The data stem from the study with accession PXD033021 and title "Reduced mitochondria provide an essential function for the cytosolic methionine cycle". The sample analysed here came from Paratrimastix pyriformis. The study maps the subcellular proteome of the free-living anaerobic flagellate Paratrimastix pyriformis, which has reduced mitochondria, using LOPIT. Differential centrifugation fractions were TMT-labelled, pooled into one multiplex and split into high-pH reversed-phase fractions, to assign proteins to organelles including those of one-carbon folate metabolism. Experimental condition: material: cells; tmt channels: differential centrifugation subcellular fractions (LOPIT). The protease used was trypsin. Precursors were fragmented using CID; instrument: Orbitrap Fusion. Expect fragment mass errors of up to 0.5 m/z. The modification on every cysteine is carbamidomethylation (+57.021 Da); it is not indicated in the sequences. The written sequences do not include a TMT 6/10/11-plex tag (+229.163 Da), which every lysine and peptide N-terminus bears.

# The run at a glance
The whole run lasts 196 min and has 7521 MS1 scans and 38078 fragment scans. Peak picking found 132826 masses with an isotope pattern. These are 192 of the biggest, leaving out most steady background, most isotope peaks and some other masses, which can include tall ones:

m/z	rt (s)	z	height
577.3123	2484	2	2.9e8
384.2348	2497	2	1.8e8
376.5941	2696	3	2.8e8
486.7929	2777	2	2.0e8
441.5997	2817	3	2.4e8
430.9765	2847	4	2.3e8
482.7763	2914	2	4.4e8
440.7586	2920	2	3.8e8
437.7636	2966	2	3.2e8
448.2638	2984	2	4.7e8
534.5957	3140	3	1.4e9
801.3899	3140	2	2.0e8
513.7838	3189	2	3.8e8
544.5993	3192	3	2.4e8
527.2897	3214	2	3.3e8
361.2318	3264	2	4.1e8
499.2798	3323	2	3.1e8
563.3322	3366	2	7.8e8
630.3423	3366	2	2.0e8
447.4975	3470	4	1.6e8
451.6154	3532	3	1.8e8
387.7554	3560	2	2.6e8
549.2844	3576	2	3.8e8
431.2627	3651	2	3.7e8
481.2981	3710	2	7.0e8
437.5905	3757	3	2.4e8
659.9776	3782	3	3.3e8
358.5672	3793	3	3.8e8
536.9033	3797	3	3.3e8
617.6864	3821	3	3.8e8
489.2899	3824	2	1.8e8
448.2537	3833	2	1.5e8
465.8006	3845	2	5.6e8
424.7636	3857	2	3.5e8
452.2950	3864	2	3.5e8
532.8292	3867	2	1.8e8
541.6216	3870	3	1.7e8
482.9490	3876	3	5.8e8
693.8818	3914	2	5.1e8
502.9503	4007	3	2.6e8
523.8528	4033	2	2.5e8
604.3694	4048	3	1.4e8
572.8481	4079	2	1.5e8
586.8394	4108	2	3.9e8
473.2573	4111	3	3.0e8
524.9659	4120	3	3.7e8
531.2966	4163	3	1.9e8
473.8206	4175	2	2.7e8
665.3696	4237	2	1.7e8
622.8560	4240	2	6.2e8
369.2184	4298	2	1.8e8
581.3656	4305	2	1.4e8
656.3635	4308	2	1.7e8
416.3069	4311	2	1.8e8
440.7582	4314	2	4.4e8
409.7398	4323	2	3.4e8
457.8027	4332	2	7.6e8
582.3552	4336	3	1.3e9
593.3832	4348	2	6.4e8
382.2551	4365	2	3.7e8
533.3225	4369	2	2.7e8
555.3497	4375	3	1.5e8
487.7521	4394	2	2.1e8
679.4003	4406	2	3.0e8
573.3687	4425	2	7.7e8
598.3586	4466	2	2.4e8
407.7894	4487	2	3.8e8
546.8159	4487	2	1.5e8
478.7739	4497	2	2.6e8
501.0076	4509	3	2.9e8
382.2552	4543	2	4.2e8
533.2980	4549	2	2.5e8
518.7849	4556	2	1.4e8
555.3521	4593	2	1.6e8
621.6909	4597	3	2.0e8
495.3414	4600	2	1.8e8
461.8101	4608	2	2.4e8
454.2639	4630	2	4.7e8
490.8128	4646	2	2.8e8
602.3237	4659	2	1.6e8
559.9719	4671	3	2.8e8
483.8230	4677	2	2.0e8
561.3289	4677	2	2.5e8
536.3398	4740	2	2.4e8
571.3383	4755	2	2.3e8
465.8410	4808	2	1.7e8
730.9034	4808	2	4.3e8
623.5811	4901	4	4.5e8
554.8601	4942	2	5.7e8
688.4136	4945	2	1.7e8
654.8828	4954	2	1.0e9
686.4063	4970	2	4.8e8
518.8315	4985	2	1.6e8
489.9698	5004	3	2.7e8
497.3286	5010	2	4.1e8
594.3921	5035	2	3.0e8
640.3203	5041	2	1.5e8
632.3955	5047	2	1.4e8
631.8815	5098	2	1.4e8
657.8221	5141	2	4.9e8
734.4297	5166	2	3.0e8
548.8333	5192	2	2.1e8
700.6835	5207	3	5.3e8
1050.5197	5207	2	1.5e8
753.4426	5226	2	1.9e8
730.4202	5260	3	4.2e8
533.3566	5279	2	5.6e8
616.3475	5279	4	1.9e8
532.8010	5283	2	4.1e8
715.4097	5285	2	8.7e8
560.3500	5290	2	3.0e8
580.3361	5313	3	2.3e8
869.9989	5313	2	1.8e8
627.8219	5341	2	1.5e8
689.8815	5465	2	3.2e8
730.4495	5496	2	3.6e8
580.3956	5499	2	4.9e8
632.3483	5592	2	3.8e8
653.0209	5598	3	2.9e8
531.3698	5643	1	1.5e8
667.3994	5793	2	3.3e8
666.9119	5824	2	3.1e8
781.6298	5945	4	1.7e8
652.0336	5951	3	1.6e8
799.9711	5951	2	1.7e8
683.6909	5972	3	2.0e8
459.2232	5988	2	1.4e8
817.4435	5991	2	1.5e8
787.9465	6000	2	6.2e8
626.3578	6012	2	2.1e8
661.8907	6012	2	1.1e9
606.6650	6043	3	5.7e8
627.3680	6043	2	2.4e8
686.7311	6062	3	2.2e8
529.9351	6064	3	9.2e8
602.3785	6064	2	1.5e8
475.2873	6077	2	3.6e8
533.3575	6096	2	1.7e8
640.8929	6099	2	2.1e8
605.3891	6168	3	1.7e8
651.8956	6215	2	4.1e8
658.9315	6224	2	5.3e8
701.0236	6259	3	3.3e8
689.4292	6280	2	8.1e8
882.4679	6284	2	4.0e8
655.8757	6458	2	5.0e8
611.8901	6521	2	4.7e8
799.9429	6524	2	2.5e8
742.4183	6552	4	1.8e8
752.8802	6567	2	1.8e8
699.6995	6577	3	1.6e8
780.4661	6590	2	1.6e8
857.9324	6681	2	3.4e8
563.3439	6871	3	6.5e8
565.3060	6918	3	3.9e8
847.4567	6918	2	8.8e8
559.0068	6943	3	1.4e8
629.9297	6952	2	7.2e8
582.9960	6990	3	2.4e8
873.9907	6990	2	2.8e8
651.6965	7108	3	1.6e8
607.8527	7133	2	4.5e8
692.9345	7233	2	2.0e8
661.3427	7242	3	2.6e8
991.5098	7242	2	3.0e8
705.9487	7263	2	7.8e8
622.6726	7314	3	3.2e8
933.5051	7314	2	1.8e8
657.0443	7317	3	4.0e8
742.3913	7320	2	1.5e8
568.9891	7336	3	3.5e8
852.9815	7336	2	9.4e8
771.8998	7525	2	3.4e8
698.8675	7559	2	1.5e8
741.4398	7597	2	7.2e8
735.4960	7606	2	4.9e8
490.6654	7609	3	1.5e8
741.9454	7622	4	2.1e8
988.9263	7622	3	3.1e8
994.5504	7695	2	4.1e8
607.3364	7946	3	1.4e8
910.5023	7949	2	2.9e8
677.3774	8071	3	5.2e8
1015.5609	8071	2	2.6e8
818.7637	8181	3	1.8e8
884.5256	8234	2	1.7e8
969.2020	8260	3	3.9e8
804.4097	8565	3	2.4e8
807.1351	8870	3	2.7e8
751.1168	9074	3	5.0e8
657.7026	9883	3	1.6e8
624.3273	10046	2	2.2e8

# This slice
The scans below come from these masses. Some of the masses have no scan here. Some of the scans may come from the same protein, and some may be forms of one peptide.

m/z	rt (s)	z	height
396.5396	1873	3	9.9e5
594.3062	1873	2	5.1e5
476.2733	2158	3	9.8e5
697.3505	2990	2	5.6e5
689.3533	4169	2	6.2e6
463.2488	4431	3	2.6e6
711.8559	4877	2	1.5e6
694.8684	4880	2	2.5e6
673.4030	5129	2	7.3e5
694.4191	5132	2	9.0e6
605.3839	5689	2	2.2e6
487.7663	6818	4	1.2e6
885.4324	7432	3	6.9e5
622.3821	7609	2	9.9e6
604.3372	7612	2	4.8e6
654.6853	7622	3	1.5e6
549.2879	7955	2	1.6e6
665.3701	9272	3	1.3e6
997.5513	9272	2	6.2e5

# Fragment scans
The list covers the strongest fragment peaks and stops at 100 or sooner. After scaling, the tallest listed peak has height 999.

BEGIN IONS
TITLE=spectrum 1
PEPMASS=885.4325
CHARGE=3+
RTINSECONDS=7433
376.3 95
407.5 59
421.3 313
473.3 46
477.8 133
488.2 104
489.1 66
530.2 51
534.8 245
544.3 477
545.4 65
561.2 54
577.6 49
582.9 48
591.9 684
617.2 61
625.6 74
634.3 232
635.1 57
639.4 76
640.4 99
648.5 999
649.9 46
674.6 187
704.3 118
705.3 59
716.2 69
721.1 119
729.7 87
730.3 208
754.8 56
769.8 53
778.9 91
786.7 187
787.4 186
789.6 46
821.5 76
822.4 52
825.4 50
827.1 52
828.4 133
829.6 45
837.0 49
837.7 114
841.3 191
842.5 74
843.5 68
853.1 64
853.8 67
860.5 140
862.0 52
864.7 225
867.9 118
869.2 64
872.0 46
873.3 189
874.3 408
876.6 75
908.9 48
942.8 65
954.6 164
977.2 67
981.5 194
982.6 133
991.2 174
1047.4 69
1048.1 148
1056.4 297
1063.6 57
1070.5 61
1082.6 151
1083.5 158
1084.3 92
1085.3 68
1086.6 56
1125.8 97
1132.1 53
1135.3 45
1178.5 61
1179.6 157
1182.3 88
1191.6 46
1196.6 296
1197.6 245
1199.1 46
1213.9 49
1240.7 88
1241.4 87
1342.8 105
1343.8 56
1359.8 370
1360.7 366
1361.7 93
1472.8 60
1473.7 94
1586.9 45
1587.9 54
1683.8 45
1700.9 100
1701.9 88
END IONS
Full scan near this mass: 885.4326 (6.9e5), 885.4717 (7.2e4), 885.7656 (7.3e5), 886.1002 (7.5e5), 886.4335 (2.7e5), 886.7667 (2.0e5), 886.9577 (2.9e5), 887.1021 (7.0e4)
Annotated peaks: 488.2 -> y4, 674.6 -> y5, 821.5 -> y6, 981.5 -> y7, 1082.6 -> y8, 1196.6 -> y9, 1359.8 -> y10, 1472.8 -> y11, 1586.9 -> y12, 1700.9 -> y13, 1056.4 -> y16^2, 544.3 -> b3, 704.3 -> b4, 841.3 -> b5, 421.3 -> b5^2, 954.6 -> b6, 477.8 -> b6^2, 534.8 -> b7^2, 591.9 -> b8^2, 648.5 -> b9^2, 730.3 -> b10^2, 837.7 -> b12^2, 991.2 -> b14^2, 1240.7 -> b18^2, 1179.6 -> y9-NH3, 721.1 -> b10-H2O^2, 828.4 -> b12-H2O^2, 1182.3 -> b17-H2O^2, 545.4 -> b3+i, 705.3 -> b4+i, 822.4 -> y6+i, 842.5 -> b5+i, 982.6 -> y7+i, 1197.6 -> y9+i, 1360.7 -> y10+i, 1587.9 -> y12+i, 1701.9 -> y13+i
Best hit: QADCHINNLYNTCFWTLVR (high)

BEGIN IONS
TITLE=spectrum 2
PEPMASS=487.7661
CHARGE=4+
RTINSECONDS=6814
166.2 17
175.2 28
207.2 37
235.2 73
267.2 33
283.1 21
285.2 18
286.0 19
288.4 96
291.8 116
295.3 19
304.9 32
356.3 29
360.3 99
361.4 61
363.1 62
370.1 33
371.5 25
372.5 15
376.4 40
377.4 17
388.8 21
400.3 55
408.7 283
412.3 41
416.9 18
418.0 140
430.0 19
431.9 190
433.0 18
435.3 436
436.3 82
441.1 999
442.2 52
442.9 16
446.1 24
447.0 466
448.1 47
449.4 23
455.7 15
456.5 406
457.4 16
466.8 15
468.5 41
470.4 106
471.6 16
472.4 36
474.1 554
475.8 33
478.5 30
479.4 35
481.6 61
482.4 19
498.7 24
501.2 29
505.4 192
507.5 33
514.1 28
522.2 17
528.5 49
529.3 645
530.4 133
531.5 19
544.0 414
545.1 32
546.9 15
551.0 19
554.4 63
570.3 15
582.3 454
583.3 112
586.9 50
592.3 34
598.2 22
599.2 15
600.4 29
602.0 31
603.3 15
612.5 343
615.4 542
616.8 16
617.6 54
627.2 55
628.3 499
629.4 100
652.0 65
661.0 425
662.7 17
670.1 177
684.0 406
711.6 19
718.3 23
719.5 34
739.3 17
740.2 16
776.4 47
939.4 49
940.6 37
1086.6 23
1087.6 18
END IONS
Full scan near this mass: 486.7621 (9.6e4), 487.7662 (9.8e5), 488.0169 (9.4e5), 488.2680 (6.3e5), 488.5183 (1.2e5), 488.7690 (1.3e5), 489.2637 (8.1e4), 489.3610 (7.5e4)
Annotated peaks: 175.2 -> y1, 288.4 -> y2, 435.3 -> y3, 582.3 -> y4, 291.8 -> y4^2, 719.5 -> y5, 360.3 -> y5^2, 776.4 -> y6, 939.4 -> y7, 470.4 -> y7^2, 1086.6 -> y8, 544.0 -> y8^2, 612.5 -> y9^2, 408.7 -> y9^3, 661.0 -> y10^2, 441.1 -> y10^3, 474.1 -> y11^3, 400.3 -> b2, 529.3 -> b3, 628.3 -> b4, 431.9 -> b6^2, 586.9 -> b8^2, 615.4 -> b9^2, 684.0 -> b10^2, 456.5 -> b10^3, 501.2 -> a3, 600.4 -> a4, 505.4 -> b7^2 or b11^3, 436.3 -> y3+i, 530.4 -> b3+i, 583.3 -> y4+i, 629.4 -> b4+i, 1087.6 -> y8+i
Best hit: GLEVPHFYGHFFLR (high)

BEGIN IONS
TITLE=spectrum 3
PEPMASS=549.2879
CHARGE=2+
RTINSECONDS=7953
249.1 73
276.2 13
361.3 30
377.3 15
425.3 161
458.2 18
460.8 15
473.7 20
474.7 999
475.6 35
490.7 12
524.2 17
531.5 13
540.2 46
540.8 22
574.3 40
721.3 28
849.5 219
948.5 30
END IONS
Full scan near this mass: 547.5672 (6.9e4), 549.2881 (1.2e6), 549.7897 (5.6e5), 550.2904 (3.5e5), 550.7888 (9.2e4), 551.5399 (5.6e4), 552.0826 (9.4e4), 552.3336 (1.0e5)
Annotated peaks: 249.1 -> y2, 377.3 -> y3, 574.3 -> b4, 721.3 -> b5, 849.5 -> b6, 948.5 -> b7, 425.3 -> b3-H2O, 540.2 -> prec-H2O^2
Best hit: AAAMFQVM (high)

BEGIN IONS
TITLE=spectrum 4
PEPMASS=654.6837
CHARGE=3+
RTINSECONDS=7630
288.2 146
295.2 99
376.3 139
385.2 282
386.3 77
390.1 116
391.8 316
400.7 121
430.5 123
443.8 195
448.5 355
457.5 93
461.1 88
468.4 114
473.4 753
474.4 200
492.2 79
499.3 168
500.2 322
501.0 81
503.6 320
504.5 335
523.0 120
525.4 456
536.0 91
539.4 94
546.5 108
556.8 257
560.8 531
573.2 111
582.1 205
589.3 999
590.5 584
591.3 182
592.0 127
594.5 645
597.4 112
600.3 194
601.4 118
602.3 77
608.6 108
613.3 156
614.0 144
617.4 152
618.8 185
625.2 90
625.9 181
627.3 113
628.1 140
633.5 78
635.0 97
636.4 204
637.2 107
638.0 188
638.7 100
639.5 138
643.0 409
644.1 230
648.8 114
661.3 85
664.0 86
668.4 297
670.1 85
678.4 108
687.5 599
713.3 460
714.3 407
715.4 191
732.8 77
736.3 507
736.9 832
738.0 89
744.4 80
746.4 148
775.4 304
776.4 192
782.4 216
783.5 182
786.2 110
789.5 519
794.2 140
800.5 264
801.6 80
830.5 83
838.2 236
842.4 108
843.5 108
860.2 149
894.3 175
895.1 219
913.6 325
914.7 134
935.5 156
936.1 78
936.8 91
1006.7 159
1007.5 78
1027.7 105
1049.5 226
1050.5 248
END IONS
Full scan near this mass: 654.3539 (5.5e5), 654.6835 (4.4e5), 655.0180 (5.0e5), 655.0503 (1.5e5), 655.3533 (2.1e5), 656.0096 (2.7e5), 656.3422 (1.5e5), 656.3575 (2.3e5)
Annotated peaks: 288.2 -> y2, 492.2 -> y4, 589.3 -> y5, 775.4 -> y7, 935.5 -> y8, 468.4 -> y8^2, 1049.5 -> y9, 525.4 -> y9^2, 746.4 -> y13^2, 600.3 -> b4, 713.3 -> b5, 800.5 -> b6, 913.6 -> b7, 1027.7 -> b8, 594.5 -> b9^2, 687.5 -> b11^2, 736.3 -> b12^2, 643.0 -> b10-H2O^2, 782.4 -> b6-H2O or y14^2, 776.4 -> y7+i, 801.6 -> b6+i, 914.7 -> b7+i
Best hit: IGAEISINCDAPGFLR (high)

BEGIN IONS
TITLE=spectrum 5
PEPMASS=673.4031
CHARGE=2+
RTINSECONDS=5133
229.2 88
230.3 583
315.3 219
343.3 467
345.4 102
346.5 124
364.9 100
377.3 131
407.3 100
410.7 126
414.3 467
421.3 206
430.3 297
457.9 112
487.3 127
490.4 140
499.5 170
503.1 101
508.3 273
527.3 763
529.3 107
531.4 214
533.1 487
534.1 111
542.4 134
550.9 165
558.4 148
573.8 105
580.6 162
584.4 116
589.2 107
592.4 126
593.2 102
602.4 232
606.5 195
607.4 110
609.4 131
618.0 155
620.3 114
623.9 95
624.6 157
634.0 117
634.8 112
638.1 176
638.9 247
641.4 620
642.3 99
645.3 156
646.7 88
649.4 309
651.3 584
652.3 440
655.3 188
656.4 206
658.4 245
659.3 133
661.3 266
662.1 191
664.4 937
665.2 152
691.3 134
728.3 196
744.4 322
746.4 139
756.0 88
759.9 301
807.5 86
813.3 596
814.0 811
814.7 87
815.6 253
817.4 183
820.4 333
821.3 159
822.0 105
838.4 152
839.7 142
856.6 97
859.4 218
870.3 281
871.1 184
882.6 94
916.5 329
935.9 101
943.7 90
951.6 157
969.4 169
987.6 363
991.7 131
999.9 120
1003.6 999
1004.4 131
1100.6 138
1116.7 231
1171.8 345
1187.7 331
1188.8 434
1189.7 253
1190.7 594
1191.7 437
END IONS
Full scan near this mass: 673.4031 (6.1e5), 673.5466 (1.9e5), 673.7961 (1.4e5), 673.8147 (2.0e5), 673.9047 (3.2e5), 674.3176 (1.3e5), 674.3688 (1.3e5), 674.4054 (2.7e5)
Annotated peaks: 487.3 -> y4, 744.4 -> y7, 815.6 -> y8, 916.5 -> y9, 1003.6 -> y10, 343.3 -> b1, 430.3 -> b2, 531.4 -> b3, 602.4 -> b4, 746.4 -> b6, 987.6 -> b8, 1100.6 -> b9, 1171.8 -> b10, 584.4 -> b4-H2O, 641.4 -> b5-H2O, 315.3 -> a1, 664.4 -> prec-H2O^2, 642.3 -> b5-H2O+i, 1004.4 -> y10+i
Best hit: LSTAGSLQIAR (high)

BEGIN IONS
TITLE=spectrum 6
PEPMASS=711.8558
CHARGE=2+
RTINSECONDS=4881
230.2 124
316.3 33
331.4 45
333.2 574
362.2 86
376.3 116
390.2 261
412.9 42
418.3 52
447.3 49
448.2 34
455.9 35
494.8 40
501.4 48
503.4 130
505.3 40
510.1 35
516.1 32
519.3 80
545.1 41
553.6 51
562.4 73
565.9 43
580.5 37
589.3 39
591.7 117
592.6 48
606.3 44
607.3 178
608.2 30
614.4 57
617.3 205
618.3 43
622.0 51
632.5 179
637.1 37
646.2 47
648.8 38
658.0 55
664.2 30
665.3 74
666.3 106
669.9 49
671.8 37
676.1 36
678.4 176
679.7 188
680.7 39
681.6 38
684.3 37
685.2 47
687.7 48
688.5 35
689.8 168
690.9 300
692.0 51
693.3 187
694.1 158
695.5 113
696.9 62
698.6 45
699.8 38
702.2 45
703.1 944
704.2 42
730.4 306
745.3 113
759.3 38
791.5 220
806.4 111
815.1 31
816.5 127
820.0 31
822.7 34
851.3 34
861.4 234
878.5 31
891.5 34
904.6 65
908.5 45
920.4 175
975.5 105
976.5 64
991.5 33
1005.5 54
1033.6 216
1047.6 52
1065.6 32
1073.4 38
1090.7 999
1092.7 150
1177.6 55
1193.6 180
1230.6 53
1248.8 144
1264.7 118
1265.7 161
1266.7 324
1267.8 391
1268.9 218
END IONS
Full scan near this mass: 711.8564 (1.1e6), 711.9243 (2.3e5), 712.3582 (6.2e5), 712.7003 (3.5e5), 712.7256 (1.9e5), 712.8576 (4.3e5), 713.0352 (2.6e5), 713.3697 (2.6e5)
Annotated peaks: 333.2 -> y3, 562.4 -> y5, 693.3 -> y6, 806.4 -> y7, 920.4 -> y8, 1033.6 -> y9, 390.2 -> b1, 503.4 -> b2, 617.3 -> b3, 730.4 -> b4, 861.4 -> b5, 975.5 -> b6, 1090.7 -> b7, 1177.6 -> b8, 316.3 -> y3-NH3, 1073.4 -> b7-NH3, 1230.6 -> b9-H2O, 362.2 -> a1, 589.3 -> a3, 703.1 -> prec-H2O^2, 618.3 -> b3+i, 976.5 -> b6+i
Best hit: CLNLMNDSAR (high)

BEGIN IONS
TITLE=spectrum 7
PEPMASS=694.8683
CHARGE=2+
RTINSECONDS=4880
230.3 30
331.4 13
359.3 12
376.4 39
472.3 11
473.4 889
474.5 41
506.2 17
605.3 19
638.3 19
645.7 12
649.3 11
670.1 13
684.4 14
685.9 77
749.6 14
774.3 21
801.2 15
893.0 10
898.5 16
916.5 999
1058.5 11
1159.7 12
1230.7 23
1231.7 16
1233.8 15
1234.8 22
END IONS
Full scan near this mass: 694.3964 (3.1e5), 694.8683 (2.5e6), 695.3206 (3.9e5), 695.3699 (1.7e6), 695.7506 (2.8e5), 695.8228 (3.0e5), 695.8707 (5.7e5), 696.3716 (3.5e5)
Annotated peaks: 376.4 -> y1, 473.4 -> y2, 916.5 -> b5, 685.9 -> prec-H2O^2, 474.5 -> y2+i
Best hit: TCFYDPK (high)

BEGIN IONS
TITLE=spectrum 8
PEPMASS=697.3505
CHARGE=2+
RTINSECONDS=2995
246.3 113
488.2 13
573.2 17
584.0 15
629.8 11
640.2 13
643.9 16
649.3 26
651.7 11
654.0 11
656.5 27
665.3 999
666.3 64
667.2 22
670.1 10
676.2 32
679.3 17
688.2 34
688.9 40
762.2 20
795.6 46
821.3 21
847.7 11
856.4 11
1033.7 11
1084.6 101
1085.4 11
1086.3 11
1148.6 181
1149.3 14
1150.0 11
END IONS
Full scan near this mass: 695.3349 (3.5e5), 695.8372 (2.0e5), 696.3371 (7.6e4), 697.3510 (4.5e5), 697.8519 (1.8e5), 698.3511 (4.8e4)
Annotated peaks: 246.3 -> y2, 821.3 -> b6, 1148.6 -> b9, 688.2 -> prec-H2O^2
Best hit: SGNM(+15.99)GEVIDAR (fairly high)

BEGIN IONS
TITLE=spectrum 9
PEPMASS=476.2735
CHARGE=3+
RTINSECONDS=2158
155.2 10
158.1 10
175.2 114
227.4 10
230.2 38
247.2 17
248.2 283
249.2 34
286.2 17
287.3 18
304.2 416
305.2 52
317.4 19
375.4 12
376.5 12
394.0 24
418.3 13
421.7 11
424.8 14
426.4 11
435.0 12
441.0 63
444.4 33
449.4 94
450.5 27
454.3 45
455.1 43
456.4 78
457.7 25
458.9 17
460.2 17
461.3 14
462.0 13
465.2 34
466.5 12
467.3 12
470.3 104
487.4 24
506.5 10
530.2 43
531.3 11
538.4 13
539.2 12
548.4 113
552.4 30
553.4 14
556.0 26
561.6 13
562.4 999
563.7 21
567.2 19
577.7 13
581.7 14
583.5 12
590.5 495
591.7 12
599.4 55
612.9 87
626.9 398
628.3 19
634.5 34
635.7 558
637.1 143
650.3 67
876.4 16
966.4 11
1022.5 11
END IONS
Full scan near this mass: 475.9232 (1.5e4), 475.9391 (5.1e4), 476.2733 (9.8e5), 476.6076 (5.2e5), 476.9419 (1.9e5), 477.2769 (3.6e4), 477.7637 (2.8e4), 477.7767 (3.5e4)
Annotated peaks: no ion series assigned
Best hit: no confident match

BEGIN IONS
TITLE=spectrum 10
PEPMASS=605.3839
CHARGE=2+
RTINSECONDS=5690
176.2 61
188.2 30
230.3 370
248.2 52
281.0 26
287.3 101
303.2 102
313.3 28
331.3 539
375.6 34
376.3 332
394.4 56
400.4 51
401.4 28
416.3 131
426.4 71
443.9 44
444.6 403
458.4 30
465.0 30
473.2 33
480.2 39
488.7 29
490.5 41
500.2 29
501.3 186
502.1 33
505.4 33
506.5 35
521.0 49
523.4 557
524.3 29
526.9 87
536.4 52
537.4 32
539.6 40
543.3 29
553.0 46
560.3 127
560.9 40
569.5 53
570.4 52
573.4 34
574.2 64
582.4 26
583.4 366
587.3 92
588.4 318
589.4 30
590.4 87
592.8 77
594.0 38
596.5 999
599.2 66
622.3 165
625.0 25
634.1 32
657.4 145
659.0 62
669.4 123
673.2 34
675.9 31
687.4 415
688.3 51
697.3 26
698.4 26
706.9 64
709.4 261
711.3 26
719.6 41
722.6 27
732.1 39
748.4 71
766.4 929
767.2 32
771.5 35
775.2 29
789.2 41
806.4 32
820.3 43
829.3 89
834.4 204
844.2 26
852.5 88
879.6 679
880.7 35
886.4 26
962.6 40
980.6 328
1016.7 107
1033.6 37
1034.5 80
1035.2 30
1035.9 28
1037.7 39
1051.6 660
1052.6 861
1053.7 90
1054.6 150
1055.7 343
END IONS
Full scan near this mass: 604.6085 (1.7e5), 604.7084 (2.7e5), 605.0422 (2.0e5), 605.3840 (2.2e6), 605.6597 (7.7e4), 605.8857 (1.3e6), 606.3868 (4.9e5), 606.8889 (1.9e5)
Annotated peaks: 376.3 -> y1, 523.4 -> y2, 622.3 -> y3, 709.4 -> y4, 766.4 -> y5, 879.6 -> y6, 331.3 -> b1, 501.3 -> b3, 588.4 -> b4, 687.4 -> b5, 834.4 -> b6, 748.4 -> y5-H2O, 426.4 -> b2-H2O, 669.4 -> b5-H2O, 303.2 -> a1, 416.3 -> a2, 560.3 -> a4, 596.5 -> prec-H2O^2, 502.1 -> b3+i, 524.3 -> y2+i, 589.4 -> b4+i, 688.3 -> b5+i, 880.7 -> y6+i
Best hit: TLGSVFK (high)

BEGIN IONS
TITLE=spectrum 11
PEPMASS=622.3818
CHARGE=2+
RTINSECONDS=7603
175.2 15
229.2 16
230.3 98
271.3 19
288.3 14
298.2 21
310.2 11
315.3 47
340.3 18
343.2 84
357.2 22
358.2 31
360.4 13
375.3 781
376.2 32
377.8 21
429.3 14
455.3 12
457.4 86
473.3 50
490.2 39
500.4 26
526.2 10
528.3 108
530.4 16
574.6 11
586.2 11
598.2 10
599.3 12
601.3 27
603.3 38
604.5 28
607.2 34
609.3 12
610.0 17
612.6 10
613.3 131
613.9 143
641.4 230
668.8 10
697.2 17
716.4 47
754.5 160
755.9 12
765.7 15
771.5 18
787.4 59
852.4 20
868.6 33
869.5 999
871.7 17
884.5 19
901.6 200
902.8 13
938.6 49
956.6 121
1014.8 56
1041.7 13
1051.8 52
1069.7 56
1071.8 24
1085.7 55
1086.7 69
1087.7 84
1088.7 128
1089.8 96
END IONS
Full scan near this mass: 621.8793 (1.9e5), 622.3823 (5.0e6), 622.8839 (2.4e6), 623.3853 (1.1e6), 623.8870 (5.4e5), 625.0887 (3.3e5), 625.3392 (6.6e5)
Annotated peaks: 375.3 -> y3, 490.2 -> y4, 603.3 -> y5, 716.4 -> y6, 787.4 -> y7, 901.6 -> y8, 343.2 -> b1, 457.4 -> b2, 528.3 -> b3, 641.4 -> b4, 754.5 -> b5, 869.5 -> b6, 956.6 -> b7, 1069.7 -> b8, 357.2 -> y3-H2O, 358.2 -> y3-NH3, 473.3 -> y4-NH3, 938.6 -> b7-H2O, 315.3 -> a1, 500.4 -> a3, 613.3 -> prec-H2O^2, 376.2 -> y3+i, 902.8 -> y8+i
Best hit: LNALIDSLR (high)

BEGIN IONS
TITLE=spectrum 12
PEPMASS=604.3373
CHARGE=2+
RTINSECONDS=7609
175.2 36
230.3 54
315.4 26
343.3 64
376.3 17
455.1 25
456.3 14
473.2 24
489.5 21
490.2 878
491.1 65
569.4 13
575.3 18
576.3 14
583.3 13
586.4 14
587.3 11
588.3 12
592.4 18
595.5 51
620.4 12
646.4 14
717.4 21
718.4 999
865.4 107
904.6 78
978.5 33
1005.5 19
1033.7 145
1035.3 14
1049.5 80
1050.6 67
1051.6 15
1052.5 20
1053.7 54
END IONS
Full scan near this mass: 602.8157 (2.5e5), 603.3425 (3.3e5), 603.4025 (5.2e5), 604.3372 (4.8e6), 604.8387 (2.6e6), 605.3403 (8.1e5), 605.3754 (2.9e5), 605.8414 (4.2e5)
Annotated peaks: 175.2 -> y1, 490.2 -> y3, 718.4 -> y5, 865.4 -> y6, 343.3 -> b1, 904.6 -> b5, 1033.7 -> b6, 473.2 -> y3-NH3, 315.4 -> a1, 595.5 -> prec-H2O^2, 491.1 -> y3+i
Best hit: LFLDWER (medium)

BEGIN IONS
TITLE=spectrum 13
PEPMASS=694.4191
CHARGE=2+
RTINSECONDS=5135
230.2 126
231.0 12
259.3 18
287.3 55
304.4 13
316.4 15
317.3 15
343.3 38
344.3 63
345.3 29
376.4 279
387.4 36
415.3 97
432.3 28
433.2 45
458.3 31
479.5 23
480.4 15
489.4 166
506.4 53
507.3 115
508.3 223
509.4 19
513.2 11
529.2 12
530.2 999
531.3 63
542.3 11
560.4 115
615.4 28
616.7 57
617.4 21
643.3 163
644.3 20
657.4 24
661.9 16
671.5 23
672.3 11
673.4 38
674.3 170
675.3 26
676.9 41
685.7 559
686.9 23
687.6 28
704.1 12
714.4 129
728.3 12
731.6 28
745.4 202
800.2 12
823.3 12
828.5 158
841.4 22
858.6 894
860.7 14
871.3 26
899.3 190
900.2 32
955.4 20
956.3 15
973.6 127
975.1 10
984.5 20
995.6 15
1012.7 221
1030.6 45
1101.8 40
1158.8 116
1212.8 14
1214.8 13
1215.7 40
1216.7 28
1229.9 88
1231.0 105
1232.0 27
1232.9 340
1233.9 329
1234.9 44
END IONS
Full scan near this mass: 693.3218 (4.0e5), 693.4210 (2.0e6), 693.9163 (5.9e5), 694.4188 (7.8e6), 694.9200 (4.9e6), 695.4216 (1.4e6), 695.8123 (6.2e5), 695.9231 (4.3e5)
Annotated peaks: 376.4 -> y1, 489.4 -> y2, 560.4 -> y3, 674.3 -> y4, 745.4 -> y5, 858.6 -> y6, 973.6 -> y7, 287.3 -> b1, 415.3 -> b2, 530.2 -> b3, 643.3 -> b4, 714.4 -> b5, 828.5 -> b6, 899.3 -> b7, 1012.7 -> b8, 657.4 -> y4-NH3, 387.4 -> a2, 615.4 -> a4, 984.5 -> a8, 685.7 -> prec-H2O^2, 531.3 -> b3+i, 644.3 -> b4+i, 675.3 -> y4+i, 900.2 -> b7+i
Best hit: GQDLANALK (high)

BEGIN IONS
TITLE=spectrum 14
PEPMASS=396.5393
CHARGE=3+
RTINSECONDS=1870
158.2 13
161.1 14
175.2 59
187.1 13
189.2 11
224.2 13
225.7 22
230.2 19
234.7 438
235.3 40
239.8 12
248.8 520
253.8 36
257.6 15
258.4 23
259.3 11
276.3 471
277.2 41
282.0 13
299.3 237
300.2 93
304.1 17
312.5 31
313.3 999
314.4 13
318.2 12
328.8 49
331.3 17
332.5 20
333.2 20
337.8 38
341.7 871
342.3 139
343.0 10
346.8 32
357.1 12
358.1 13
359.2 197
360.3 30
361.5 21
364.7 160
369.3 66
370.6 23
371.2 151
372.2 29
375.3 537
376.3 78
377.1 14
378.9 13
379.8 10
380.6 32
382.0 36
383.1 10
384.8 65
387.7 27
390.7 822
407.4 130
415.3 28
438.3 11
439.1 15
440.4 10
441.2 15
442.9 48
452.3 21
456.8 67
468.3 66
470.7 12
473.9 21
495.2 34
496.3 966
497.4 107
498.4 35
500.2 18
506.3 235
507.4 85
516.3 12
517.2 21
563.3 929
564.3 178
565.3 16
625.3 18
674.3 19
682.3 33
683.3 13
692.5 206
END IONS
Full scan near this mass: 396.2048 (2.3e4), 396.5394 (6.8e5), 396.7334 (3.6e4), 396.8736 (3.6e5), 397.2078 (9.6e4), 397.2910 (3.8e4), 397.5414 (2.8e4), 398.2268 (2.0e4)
Annotated peaks: 175.2 -> y1, 276.3 -> y2, 375.3 -> y3, 506.3 -> y4, 253.8 -> y4^2, 563.3 -> y5, 346.8 -> y6^2, 415.3 -> y7^2, 359.2 -> b1, 496.3 -> b2, 248.8 -> b2^2, 313.3 -> b3^2, 682.3 -> b4, 341.7 -> b4^2, 407.4 -> b5^2, 456.8 -> b6^2, 468.3 -> a2, 390.7 -> prec-H2O^3, 360.3 -> b1+i, 376.3 -> y3+i, 497.4 -> b2+i, 564.3 -> y5+i, 683.3 -> b4+i
Best hit: EHEGMVTR (high)

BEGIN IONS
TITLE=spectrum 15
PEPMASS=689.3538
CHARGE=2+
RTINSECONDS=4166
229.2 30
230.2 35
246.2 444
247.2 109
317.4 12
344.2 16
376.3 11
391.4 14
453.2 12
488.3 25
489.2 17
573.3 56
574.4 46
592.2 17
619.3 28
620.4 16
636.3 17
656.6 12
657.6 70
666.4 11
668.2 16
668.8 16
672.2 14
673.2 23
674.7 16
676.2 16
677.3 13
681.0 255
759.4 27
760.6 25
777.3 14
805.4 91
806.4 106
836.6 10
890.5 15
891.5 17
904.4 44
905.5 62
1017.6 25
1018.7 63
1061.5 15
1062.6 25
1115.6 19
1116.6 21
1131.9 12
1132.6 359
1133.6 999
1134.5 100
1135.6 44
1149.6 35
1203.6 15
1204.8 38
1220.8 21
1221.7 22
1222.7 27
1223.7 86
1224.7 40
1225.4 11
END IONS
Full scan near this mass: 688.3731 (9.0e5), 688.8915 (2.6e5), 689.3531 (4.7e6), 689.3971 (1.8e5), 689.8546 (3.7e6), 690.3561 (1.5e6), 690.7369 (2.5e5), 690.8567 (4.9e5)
Against scan 8, this peptide measures about 15.99 Da lighter. Recurring here: scan 8's y2. Moved by the same mass: scan 8's b6 to 805.4, b9 to 1132.6.
Annotated peaks: 246.2 -> y2, 573.3 -> y5, 759.4 -> y7, 488.3 -> b3, 619.3 -> b4, 805.4 -> b6, 904.4 -> b7, 1017.6 -> b8, 1132.6 -> b9, 1203.6 -> b10, 229.2 -> y2-NH3
Best hit: SGNMGEVIDAR (high)

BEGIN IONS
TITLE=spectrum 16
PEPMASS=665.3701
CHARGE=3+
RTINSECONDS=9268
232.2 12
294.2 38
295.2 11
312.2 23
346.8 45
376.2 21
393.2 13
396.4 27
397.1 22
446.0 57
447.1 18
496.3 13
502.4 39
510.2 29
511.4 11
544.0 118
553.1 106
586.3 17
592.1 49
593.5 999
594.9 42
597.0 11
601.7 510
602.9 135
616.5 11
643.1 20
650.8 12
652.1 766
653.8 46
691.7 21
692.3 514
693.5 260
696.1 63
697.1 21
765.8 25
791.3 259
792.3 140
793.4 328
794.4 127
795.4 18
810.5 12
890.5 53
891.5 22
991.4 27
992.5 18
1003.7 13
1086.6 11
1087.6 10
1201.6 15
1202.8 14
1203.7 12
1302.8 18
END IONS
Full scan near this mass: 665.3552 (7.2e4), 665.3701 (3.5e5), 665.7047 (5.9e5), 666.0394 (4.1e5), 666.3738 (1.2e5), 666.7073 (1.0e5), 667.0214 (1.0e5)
Annotated peaks: 692.3 -> y6, 346.8 -> y6^2, 791.3 -> y7, 396.4 -> y7^2, 991.4 -> y9, 1201.6 -> y11, 601.7 -> y11^2, 793.4 -> b5, 502.4 -> b7^2, 652.1 -> b10^2, 593.5 -> b9-H2O^2, 544.0 -> b8-H2O^2 or y10-H2O^2, 553.1 -> b8^2 or y10^2, 693.5 -> y6+i, 792.3 -> y7+i, 794.4 -> b5+i, 992.5 -> y9+i
Best hit: YFPGVPLTVVPTFDGR (high)

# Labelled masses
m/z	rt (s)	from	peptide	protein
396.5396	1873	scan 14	EHEGMVTR	U3 small nucleolar RNA-associated protein 13 (A0ABQ8UGI1)
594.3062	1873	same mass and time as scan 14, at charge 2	EHEGMVTR	U3 small nucleolar RNA-associated protein 13 (A0ABQ8UGI1)
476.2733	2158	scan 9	unknown	-
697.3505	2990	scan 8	SGNM(+15.99)GEVIDAR	U3 small nucleolar RNA-associated protein 13 (A0ABQ8UGI1)
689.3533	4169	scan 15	SGNMGEVIDAR	U3 small nucleolar RNA-associated protein 13 (A0ABQ8UGI1)
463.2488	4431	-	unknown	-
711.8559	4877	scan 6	CLNLMNDSAR	tRNA(His) guanylyltransferase (A0ABQ8UFG1)
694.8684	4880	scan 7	TCFYDPK	Uncharacterized protein (A0ABQ8UR17)
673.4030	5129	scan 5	LSTAGSLQIAR	Sister chromatid cohesion protein (A0ABQ8U2Y3)
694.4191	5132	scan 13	GQDLANALK	U3 small nucleolar RNA-associated protein 13 (A0ABQ8UGI1)
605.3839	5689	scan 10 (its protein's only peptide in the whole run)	TLGSVFK	Nucleoside phosphatase GDA1/CD39 (A0ABQ8UFK8) (rests on one peptide)
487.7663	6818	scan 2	GLEVPHFYGHFFLR	Uncharacterized protein (A0ABQ8UA89)
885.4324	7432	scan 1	QADCHINNLYNTCFWTLVR	tRNA(His) guanylyltransferase (A0ABQ8UFG1)
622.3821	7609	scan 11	LNALIDSLR	Uncharacterized protein (A0ABQ8UA89)
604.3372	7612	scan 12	LFLDWER (uncertain)	Uncharacterized protein (A0ABQ8UR17), if the peptide is right
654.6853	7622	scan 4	IGAEISINCDAPGFLR	Sister chromatid cohesion protein (A0ABQ8U2Y3)
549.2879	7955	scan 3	AAAMFQVM	Uncharacterized protein (A0ABQ8UA89)
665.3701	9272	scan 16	YFPGVPLTVVPTFDGR	tRNA(His) guanylyltransferase (A0ABQ8UFG1)
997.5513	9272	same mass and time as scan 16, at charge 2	YFPGVPLTVVPTFDGR	tRNA(His) guanylyltransferase (A0ABQ8UFG1)

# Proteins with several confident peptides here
- Scans 1, 6 and 16: 3 peptides of tRNA(His) guanylyltransferase (PAPYR_9458, A0ABQ8UFG1). These scans cover residues 59-68, 124-139 and 157-175 of its 315 residues.
- Scans 2, 3 and 11: 3 peptides of Uncharacterized protein (PAPYR_8664, A0ABQ8UA89). These scans cover residues 97-110, 271-278 and 395-403 of its 456 residues.
- Scans 4 and 5: 2 peptides of Sister chromatid cohesion protein (PAPYR_11851, A0ABQ8U2Y3). These scans cover residues 826-836 and 2372-2387 of its 2592 residues.
- Scans 8, 13, 14 and 15: 3 peptides of U3 small nucleolar RNA-associated protein 13 (PAPYR_5919, A0ABQ8UGI1). These scans cover residues 149-156, 381-391 and 778-786 of its 1188 residues.